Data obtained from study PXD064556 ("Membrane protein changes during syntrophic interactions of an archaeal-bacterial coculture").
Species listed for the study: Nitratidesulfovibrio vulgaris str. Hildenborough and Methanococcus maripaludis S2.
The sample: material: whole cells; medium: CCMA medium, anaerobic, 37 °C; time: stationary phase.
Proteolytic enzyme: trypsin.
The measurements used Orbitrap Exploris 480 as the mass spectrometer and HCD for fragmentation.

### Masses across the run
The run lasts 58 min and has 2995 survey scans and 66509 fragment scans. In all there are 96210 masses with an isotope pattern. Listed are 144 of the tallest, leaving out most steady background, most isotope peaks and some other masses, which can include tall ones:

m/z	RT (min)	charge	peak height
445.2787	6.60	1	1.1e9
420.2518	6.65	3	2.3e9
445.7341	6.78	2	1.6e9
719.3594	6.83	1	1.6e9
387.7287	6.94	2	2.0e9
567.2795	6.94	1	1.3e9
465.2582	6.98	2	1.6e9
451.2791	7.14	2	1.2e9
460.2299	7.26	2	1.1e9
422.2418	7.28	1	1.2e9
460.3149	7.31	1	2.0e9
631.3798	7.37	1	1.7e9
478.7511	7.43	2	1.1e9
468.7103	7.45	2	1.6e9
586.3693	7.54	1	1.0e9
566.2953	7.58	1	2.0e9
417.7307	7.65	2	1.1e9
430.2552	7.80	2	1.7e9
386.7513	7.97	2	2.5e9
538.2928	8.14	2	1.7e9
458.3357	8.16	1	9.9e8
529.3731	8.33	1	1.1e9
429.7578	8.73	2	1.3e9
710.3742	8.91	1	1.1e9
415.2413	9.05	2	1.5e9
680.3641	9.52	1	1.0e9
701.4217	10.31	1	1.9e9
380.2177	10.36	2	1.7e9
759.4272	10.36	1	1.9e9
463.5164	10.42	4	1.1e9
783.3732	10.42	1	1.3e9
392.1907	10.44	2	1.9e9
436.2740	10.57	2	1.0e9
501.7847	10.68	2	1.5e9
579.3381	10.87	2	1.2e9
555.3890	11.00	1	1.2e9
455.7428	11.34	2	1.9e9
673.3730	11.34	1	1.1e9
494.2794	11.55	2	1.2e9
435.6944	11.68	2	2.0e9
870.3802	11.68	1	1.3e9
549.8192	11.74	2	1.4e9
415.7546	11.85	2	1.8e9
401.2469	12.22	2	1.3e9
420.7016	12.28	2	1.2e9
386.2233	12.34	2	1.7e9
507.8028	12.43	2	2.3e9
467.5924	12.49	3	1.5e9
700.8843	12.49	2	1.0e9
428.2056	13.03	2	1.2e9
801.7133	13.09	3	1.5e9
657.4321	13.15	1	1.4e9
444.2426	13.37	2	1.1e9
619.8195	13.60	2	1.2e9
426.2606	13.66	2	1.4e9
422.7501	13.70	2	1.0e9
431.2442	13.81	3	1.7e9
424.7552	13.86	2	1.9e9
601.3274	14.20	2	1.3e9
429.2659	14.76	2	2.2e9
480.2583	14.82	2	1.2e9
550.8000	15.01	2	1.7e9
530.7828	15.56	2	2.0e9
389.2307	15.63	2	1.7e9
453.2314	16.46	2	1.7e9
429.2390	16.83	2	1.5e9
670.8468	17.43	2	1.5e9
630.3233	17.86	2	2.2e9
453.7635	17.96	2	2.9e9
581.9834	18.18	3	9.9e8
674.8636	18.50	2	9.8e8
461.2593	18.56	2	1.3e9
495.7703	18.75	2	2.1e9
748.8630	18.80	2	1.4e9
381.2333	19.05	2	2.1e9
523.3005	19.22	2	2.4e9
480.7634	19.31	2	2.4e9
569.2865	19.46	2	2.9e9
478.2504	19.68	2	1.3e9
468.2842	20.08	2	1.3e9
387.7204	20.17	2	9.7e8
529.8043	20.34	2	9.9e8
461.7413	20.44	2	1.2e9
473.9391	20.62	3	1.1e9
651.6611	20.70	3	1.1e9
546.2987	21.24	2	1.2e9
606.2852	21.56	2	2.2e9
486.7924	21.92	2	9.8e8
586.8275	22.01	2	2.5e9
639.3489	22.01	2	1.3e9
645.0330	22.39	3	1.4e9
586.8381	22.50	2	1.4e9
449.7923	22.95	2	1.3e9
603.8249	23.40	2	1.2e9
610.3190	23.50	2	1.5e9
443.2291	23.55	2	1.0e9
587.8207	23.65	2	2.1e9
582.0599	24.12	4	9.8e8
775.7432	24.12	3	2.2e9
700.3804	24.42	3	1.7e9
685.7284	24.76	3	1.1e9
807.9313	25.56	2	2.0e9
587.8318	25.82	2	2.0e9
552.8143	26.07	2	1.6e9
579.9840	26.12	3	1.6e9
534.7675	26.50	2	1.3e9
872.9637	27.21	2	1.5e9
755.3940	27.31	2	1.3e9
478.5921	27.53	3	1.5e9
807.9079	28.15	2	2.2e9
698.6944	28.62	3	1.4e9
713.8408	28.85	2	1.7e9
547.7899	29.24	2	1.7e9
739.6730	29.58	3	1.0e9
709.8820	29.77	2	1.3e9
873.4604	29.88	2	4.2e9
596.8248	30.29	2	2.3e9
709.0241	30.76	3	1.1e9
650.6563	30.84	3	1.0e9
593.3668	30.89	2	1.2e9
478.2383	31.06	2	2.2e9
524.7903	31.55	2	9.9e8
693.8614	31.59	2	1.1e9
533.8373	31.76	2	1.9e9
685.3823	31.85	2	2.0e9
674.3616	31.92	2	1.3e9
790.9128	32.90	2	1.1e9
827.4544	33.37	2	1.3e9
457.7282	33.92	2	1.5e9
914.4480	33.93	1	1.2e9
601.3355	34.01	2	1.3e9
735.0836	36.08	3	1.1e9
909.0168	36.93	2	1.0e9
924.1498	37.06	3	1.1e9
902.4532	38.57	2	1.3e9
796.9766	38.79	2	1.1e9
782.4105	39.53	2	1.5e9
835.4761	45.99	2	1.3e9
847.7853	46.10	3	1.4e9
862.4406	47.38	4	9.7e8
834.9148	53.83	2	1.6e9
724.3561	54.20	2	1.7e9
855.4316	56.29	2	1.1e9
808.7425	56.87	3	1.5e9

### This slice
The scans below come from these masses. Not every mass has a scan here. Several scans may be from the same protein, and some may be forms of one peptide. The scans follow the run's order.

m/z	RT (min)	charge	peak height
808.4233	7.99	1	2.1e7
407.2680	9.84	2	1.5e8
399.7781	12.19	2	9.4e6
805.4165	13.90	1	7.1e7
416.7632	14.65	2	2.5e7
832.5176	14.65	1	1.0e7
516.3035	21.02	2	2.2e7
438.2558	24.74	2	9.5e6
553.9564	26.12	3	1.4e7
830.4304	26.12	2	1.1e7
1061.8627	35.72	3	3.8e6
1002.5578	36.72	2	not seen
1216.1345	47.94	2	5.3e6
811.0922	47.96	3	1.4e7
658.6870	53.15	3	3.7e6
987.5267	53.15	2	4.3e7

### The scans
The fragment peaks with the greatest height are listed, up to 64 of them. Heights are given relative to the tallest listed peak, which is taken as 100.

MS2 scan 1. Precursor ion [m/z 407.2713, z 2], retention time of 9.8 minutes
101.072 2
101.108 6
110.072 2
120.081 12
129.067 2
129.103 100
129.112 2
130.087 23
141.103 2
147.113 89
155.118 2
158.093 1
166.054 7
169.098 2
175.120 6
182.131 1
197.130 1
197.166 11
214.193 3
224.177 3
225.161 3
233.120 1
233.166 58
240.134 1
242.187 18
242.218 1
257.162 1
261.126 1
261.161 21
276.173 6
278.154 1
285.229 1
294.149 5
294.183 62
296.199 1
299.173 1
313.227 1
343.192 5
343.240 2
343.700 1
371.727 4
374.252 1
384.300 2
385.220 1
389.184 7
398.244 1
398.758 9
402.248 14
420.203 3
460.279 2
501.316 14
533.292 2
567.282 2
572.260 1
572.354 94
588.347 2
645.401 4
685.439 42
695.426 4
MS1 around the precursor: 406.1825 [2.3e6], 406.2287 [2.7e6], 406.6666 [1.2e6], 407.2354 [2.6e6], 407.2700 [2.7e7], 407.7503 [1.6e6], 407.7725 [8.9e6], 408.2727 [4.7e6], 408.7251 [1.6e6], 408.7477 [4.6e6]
Best match: KIAVGAVR (prob. 99%)
Identified fragments: 101.108 a1+; 129.112 imm. R; 158.093 y1-NH3+; 175.120 y1+; 214.193 a2+; 224.177 b2-H2O+; 225.161 b2-NH3+; 242.187 b2+; 257.162 y2-NH3+; 285.229 a3+; 296.199 b3-NH3+; 299.173 internal-AVGA; 313.227 b3+; 385.220 y4-NH3+; 398.758 precursor-NH3++; 402.248 y4+; 501.316 y5+; 572.354 y6+; 685.439 y7+

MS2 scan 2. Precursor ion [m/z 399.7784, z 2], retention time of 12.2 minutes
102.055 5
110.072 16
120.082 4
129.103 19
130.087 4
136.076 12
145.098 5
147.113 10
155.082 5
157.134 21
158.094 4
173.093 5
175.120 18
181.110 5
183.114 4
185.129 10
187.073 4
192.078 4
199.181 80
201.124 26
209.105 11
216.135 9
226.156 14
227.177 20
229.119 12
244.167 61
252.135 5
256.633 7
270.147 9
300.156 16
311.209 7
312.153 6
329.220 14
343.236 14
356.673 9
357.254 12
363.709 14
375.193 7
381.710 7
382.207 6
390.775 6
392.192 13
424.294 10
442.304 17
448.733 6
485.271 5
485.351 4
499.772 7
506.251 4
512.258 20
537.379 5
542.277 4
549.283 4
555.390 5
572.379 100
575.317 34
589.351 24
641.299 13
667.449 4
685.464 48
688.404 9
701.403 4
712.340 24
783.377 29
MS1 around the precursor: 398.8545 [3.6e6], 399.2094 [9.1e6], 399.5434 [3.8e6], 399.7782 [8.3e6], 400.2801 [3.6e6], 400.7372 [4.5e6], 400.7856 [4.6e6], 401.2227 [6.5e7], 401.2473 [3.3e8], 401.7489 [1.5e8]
Best match: LLSKLPK (prob. 95%)
Identified fragments: 129.103 y1-H2O+; 130.087 y1-NH3+; 147.113 y1+; 183.114 internal-LS-H2O; 199.181 a2+; 201.124 internal-LS; 216.135 internal-SK; 226.156 y2-H2O+; 227.177 b2+; 244.167 y2+; 311.209 internal-LSK-H2O; 329.220 internal-LSK; 343.236 y6++; 357.254 y3+; 390.775 precursor-H2O++; 424.294 b4-H2O+; 442.304 b4+; 485.351 y4+; 537.379 b5-H2O+; 555.390 b5+; 572.379 y5+; 667.449 y6-H2O+; 685.464 y6+
Probably co-isolated: LADLAAEHAER, 3+, precursor 399.21. Ions: 175.120 y1+; 185.129 b2+; 300.156 b3+; 512.258 y4+; 641.299 y5+; 712.340 y6+; 783.377 y7+

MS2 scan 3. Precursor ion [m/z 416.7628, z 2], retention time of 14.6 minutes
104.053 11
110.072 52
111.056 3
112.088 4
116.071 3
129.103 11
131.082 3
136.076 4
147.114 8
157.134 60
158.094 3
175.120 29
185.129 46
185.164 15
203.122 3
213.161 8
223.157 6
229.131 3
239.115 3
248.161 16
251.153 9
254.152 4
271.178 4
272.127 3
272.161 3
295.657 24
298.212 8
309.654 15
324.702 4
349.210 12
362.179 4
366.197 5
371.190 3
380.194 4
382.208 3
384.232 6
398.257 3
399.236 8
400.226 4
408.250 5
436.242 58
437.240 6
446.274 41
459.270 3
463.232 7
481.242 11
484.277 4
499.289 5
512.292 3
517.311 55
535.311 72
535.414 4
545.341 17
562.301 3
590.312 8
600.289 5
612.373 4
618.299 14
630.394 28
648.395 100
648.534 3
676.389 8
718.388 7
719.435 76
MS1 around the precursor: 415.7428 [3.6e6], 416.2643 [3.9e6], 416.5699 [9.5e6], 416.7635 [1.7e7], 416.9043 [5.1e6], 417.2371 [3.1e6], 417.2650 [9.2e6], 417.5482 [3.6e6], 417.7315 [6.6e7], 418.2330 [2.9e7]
Best match: LAIVSTTK (prob. 99%)
Identified fragments: 129.103 y1-H2O+; 147.114 y1+; 157.134 a2+; 185.129 b2+; 185.164 internal-IV-CO; 213.161 internal-IV; 248.161 y2+; 298.212 b3+; 324.702 y6++; 349.210 y3+; 408.250 precursor-NH3++; 436.242 y4+; 535.311 y5+; 648.395 y6+; 719.435 y7+
Probably co-isolated: HLETHLASLAR, 3+, precursor 416.57. Ions: 175.120 y1+; 251.153 b2+; 380.194 b3+; 446.274 y4+; 481.242 b4+; 517.311 y5+; 618.299 b5+; 630.394 y6+

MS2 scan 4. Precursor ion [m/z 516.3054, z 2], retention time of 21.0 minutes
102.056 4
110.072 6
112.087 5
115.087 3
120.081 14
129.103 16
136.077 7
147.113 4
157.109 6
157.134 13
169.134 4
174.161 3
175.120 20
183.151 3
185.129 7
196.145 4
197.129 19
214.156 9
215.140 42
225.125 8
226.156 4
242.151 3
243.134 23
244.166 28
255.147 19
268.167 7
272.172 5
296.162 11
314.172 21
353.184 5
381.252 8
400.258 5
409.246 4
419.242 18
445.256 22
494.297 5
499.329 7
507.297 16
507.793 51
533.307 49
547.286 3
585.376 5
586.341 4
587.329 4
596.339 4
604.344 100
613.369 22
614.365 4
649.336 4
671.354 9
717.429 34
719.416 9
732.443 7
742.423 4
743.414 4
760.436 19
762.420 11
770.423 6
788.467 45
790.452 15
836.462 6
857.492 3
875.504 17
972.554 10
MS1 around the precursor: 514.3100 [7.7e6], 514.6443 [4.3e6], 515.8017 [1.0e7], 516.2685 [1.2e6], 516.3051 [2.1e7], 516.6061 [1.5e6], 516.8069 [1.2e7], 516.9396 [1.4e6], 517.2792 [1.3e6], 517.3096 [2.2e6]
Best match: RLLTEFPR (prob. 95%)
Identified fragments: 102.056 imm. E; 112.087 imm. R-NH3; 120.081 imm. F; 157.109 y1-H2O+; 175.120 y1+; 255.147 y2-NH3+; 272.172 y2+; 419.242 y3+; 507.297 precursor-H2O++; 507.793 precursor-NH3++; 585.376 a5+; 596.339 b5-NH3+; 613.369 b5+; 649.336 y5+; 732.443 a6+; 742.423 b6-H2O+; 743.414 b6-NH3+; 760.436 b6+; 762.420 y6+; 857.492 b7+; 875.504 y7+

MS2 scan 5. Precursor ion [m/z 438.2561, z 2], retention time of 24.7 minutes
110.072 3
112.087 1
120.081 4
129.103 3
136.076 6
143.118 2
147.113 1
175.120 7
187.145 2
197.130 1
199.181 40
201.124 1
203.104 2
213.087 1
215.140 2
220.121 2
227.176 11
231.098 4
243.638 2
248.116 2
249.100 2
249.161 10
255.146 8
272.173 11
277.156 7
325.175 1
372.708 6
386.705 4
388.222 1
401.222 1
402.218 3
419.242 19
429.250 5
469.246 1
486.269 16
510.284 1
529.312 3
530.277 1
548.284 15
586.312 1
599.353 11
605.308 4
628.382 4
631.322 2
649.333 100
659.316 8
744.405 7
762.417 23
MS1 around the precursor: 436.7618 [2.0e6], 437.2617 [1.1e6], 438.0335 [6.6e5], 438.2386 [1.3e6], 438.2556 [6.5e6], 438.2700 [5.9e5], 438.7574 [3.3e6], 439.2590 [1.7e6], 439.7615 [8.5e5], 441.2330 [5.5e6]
Compared with scan 4, this peptide measures about 156.10 Da lighter. Shared peaks include scan 4's y1+, y2+, y3+, y5+ and y6+.
Best match: LLTEFPR (prob. 99%)
Identified fragments: 112.087 imm. R-NH3; 120.081 imm. F; 175.120 y1+; 187.145 internal-LT-CO; 197.130 internal-LT-H2O; 199.181 a2+; 203.104 internal-TE-CO; 213.087 internal-TE-H2O; 215.140 internal-LT; 227.176 b2+; 231.098 internal-TE; 255.146 y2-NH3+; 272.173 y2+; 372.708 y6-H2O++; 402.218 y3-NH3+; 419.242 y3+; 429.250 precursor-H2O++; 530.277 y4-H2O+; 548.284 y4+; 631.322 y5-H2O+; 649.333 y5+; 744.405 y6-H2O+; 762.417 y6+

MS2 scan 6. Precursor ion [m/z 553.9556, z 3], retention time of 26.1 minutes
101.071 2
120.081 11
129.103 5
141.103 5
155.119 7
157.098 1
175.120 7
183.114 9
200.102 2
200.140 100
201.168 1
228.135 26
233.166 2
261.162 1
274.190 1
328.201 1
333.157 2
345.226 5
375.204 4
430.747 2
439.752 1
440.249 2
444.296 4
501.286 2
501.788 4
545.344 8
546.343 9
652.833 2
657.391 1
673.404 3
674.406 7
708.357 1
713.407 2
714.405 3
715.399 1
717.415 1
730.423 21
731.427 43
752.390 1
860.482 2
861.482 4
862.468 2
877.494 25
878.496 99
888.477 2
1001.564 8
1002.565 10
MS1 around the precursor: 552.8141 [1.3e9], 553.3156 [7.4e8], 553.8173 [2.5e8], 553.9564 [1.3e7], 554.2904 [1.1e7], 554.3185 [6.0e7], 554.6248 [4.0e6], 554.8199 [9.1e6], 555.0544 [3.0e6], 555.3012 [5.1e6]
Best match: GVAQSEEEIEEIAKK (prob. 90%)
Identified fragments: 101.071 imm. Q; 129.103 a2+; 157.098 b2+; 200.140 a3+; 228.135 b3+; 652.833 y11++; 708.357 y12-NH3++; 717.415 y6+; 752.390 y13++
Probably co-isolated: NIFGQTVAVR, 2+, precursor 552.82. Ions: 175.120 y1+; 274.190 y2+; 345.226 y3+; 375.204 b3+; 444.296 y4+; 545.344 y5+; 673.404 y6+; 730.423 y7+; 877.494 y8+

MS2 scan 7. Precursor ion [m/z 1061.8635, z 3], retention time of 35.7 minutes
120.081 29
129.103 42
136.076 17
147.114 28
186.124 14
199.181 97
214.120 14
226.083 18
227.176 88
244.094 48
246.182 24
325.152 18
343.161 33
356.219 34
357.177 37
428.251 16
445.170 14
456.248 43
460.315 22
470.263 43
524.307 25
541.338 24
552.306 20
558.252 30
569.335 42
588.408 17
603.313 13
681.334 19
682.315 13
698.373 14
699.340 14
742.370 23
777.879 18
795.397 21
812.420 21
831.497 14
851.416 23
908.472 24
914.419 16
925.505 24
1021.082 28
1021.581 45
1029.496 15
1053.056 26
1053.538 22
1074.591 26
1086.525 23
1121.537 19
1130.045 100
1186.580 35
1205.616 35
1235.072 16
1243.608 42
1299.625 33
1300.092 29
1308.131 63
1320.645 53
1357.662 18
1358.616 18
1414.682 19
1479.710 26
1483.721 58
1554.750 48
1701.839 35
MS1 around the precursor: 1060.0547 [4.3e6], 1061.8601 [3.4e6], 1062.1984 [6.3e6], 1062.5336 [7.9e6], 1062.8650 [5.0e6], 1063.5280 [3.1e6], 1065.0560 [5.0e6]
Best match: ILENVENISNENLFAYDMNENEKTIVK (prob. 99%)
Identified fragments: 120.081 imm. F; 129.103 y1-H2O+; 136.076 imm. Y; 147.114 y1+; 186.124 internal-NV-CO; 199.181 a2+; 214.120 internal-NV; 226.083 internal-EN-H2O; 227.176 b2+; 244.094 internal-EN; 246.182 y2+; 325.152 internal-ENV-H2O; 343.161 internal-ENV; 356.219 b3+; 357.177 internal-LEN; 445.170 internal-SNEN; 456.248 internal-LENV; 460.315 y4+; 470.263 b4+; 541.338 a5+; 552.306 b5-NH3+; 569.335 b5+; 588.408 y5+; 603.313 y10++; 698.373 b6+; 742.370 y12++; 777.879 y13++; 795.397 b7-NH3+; 812.420 b7+; 831.497 y7+; 851.416 y14++; 908.472 b8-NH3+; 925.505 b8+; 1029.496 y17++; 1074.591 y9+; 1086.525 y18++; 1121.537 y19-NH3++; 1130.045 y19++; 1186.580 y20++; 1205.616 y10+; 1235.072 y21-NH3++; 1243.608 y21++; 1299.625 y22-NH3++; 1308.131 y22++; 1320.645 y11+; 1357.662 y23++; 1414.682 y24++; 1483.721 y12+; 1554.750 y13+; 1701.839 y14+

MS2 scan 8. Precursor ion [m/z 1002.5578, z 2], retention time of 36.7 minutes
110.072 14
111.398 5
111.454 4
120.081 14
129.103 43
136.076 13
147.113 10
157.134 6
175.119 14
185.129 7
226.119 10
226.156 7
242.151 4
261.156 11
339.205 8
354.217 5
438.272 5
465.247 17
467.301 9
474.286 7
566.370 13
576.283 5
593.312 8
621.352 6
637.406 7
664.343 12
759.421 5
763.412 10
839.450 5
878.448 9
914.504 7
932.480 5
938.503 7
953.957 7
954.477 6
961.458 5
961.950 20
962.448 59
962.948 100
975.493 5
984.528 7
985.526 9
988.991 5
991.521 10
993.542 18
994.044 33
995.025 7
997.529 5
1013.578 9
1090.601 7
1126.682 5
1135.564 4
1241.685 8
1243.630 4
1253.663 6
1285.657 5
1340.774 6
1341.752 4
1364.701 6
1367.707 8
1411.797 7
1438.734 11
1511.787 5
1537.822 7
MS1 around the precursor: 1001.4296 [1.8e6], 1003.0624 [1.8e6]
Best match: KPQIVANYVLDVAQGFNK (prob. 50%) or KPQLVANYVLDVAQGFNK (prob. 50%)
The I/L forms fit the peaks equally well.
Identified fragments, taking the likeliest candidate: 120.081 imm. F; 129.103 y1-H2O+; 136.076 imm. Y; 147.113 y1+; 226.119 internal-PQ; 226.156 b2+; 242.151 internal-QI; 261.156 y2+; 339.205 internal-PQI; 354.217 b3+; 438.272 internal-PQIV; 465.247 y4+; 467.301 b4+; 566.370 b5+; 576.283 y5-NH3+; 593.312 y5+; 621.352 b11++; 637.406 b6+; 664.343 y6+; 763.412 y7+; 878.448 y8+; 914.504 b8+; 938.503 y17++; 991.521 y9+; 993.542 precursor-H2O++; 994.044 precursor-NH3++; 1013.578 b9+; 1090.601 y10+; 1126.682 b10+; 1241.685 b11+; 1253.663 y11+; 1340.774 b12+; 1367.707 y12+; 1411.797 b13+; 1438.734 y13+; 1537.822 y14+

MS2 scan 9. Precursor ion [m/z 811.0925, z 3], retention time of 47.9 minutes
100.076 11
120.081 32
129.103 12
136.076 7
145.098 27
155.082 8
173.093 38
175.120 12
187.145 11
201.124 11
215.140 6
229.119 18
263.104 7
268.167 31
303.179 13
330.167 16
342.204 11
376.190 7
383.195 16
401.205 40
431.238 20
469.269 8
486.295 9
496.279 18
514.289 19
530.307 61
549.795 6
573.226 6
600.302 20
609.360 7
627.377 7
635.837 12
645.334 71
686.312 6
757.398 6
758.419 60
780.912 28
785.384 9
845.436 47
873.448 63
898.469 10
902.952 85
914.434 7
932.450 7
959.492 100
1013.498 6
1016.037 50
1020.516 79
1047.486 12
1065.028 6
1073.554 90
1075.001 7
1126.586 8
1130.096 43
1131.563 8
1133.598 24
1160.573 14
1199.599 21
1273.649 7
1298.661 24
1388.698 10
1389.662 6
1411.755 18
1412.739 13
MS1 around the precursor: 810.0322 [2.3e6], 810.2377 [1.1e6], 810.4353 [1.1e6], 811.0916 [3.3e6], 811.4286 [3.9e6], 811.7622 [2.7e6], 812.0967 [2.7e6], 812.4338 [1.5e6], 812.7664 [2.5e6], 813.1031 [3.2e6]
Best match: ATLDLLDEGRDVLFDIDVQGAR (prob. 99%)
Identified fragments: 120.081 imm. F; 145.098 a2+; 155.082 b2-H2O+; 173.093 b2+; 175.120 y1+; 187.145 internal-TL-CO; 201.124 internal-LD-CO; 215.140 internal-TL; 229.119 internal-LD; 263.104 internal-FD; 268.167 b3-H2O+; 303.179 y3+; 330.167 internal-TLD; 342.204 internal-LDL; 376.190 internal-LFD; 383.195 b4-H2O+; 401.205 b4+; 431.238 y4+; 486.295 a5+; 496.279 b5-H2O+; 514.289 b5+; 530.307 y5+; 600.302 b11++; 609.360 b6-H2O+; 627.377 b6+; 645.334 y6+; 758.419 y7+; 780.912 y14++; 845.436 y15++; 873.448 y8+; 902.952 y16++; 959.492 y17++; 1016.037 y18++; 1020.516 y9+; 1073.554 y19++; 1130.096 y20++; 1133.598 y10+; 1199.599 b11+; 1298.661 b12+; 1411.755 b13+

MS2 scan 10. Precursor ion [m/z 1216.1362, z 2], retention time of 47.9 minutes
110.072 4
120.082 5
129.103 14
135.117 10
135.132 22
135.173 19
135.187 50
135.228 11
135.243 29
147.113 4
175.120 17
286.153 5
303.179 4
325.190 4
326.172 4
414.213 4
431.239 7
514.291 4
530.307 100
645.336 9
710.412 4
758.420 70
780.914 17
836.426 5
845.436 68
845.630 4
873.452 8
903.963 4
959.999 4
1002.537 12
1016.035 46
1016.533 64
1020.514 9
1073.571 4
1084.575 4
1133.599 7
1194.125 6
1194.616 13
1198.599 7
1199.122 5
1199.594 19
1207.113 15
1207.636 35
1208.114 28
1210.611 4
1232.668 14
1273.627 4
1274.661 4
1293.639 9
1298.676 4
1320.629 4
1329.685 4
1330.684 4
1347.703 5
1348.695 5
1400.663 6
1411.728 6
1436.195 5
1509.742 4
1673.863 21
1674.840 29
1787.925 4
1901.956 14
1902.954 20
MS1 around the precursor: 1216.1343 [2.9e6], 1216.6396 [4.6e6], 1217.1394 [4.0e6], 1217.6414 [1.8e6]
Same neutral mass as scan 9, at another charge and at about the same time. The peaks in common include scan 9's y6+, y7+, y8+, y9+, y10+, y14++, y15++ and y18++.
Best match: ATLDLLDEGRDVLFDIDVQGAR (prob. 99%)
Identified fragments: 120.082 imm. F; 175.120 y1+; 286.153 y3-NH3+; 303.179 y3+; 414.213 y4-NH3+; 431.239 y4+; 514.291 b5+; 530.307 y5+; 645.336 y6+; 758.420 y7+; 780.914 y14++; 836.426 y15-H2O++; 845.436 y15++; 873.452 y8+; 1016.035 y18++; 1016.533 y18++ isotope; 1020.514 y9+; 1084.575 b10+; 1133.599 y10+; 1199.594 b11+; 1207.113 precursor-H2O++; 1207.636 precursor-NH3++; 1232.668 y11+; 1298.676 b12+; 1329.685 y12-H2O+; 1330.684 y12-NH3+; 1347.703 y12+; 1348.695 y12+ isotope; 1673.863 b15+; 1901.956 b17+; 1902.954 b17+ isotope

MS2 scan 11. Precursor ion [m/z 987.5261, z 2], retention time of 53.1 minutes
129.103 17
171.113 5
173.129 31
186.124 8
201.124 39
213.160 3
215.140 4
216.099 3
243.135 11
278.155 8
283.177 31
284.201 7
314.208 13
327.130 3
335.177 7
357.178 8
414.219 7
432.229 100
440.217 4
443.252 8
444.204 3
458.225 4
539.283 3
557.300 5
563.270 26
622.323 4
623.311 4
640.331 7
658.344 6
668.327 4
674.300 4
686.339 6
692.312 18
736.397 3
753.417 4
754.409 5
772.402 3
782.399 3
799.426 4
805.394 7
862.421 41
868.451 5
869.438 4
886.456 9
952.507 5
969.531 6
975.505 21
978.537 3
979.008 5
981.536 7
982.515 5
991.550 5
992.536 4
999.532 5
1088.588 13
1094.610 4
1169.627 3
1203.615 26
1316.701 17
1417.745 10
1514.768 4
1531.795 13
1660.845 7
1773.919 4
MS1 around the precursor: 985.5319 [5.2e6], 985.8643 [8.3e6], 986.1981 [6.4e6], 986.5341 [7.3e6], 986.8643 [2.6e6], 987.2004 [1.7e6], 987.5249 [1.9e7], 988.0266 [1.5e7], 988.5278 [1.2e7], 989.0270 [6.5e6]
Best match: TVLENTLDLLGIEMPGKM (prob. 99%)
Identified fragments: 171.113 internal-LG; 173.129 a2+; 186.124 internal-GK; 201.124 b2+; 213.160 internal-VL; 215.140 internal-TL; 216.099 internal-NT; 243.135 internal-LE; 278.155 y2+; 283.177 internal-PGK; 284.201 internal-LLG; 314.208 b3+; 335.177 y3+; 357.178 internal-LEN; 414.219 y4-H2O+; 432.229 y4+; 443.252 b4+; 458.225 internal-LENT; 539.283 b5-H2O+; 557.300 b5+; 563.270 y5+; 640.331 b6-H2O+; 658.344 b6+; 674.300 y6-H2O+; 692.312 y6+; 753.417 b7-H2O+; 805.394 y7+; 862.421 y8+; 868.451 b8-H2O+; 886.456 b8+; 975.505 y9+; 979.008 precursor-NH3++; 981.536 b9-H2O+; 982.515 b9-NH3+; 999.532 b9+; 1088.588 y10+; 1094.610 b10-H2O+; 1203.615 y11+; 1316.701 y12+; 1417.745 y13+; 1514.768 y14-NH3+; 1531.795 y14+; 1660.845 y15+; 1773.919 y16+

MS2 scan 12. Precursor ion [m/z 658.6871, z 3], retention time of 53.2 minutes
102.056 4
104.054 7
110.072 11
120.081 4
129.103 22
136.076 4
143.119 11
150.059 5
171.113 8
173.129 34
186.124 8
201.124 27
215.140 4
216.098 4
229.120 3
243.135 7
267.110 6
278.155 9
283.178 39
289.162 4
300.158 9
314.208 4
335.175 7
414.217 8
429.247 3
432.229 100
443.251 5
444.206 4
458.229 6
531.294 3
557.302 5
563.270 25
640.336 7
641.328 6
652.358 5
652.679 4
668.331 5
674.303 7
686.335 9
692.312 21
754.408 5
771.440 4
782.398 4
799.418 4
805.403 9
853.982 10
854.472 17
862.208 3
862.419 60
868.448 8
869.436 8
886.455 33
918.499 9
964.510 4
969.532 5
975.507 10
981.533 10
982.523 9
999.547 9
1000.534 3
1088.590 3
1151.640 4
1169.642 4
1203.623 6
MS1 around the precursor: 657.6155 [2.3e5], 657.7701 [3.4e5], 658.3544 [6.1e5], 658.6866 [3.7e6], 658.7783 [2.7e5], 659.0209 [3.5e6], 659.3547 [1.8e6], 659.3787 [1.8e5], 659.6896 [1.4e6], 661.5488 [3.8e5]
The same neutral mass as scan 11, at another charge and at about the same time. Recurring here: that scan's y4+, y5+, y6+, y7+, y8+, y9+, y10+ and y11+.
Best match: TVLENTLDLLGIEMPGKM (prob. 99%)
Identified fragments: 102.056 imm. E; 104.054 imm. M; 143.119 internal-LG-CO; 150.059 y1+; 171.113 internal-LG; 173.129 a2+; 186.124 internal-GK; 201.124 b2+; 215.140 internal-TL; 216.098 internal-NT; 229.120 internal-LD; 243.135 internal-LE; 278.155 y2+; 283.178 internal-PGK; 300.158 internal-GIE; 314.208 b3+; 335.175 y3+; 414.217 y4-H2O+; 432.229 y4+; 443.251 b4+; 458.229 internal-LENT; 557.302 b5+; 563.270 y5+; 640.336 b6-H2O+; 652.679 precursor-H2O+++; 674.303 y6-H2O+; 692.312 y6+; 754.408 b7-NH3+; 805.403 y7+; 862.419 y8+; 868.448 b8-H2O+; 869.436 b8-NH3+; 886.455 b8+; 975.507 y9+; 981.533 b9-H2O+; 982.523 b9-NH3+; 999.547 b9+; 1088.590 y10+; 1151.640 b11-H2O+; 1169.642 b11+; 1203.623 y11+

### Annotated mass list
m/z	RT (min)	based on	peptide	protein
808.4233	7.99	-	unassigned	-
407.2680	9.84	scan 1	KIAVGAVR	argS
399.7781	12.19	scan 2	LLSKLPK	argS
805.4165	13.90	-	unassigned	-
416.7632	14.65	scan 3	LAIVSTTK	argS
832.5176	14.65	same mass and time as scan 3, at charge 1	LAIVSTTK	argS
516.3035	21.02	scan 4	RLLTEFPR	gmk
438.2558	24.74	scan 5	LLTEFPR	gmk
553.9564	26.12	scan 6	GVAQSEEEIEEIAKK	argS
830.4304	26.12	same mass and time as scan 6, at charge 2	GVAQSEEEIEEIAKK	argS
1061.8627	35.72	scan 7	ILENVENISNENLFAYDMNENEKTIVK	argS
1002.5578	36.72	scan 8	KPQIVANYVLDVAQGFNK (I or L uncertain)	argS
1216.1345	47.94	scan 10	ATLDLLDEGRDVLFDIDVQGAR	gmk
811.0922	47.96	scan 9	ATLDLLDEGRDVLFDIDVQGAR	gmk
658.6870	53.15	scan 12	TVLENTLDLLGIEMPGKM	argS
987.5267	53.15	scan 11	TVLENTLDLLGIEMPGKM	argS

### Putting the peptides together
- Scans 1, 2, 3, 6, 7, 8, 11 and 12: 7 peptides of Arginine--tRNA ligase (argS, Q6LYG5, Methanococcus maripaludis). These scans cover residues 400-421, 461-494, 504-521 and 541-566 of its 566 residues.
- Scans 4, 5, 9 and 10: 3 peptides of Guanylate kinase (gmk, Q72DM9, Nitratidesulfovibrio vulgaris). These scans cover residues 26-33 and 89-110 of its 207 residues.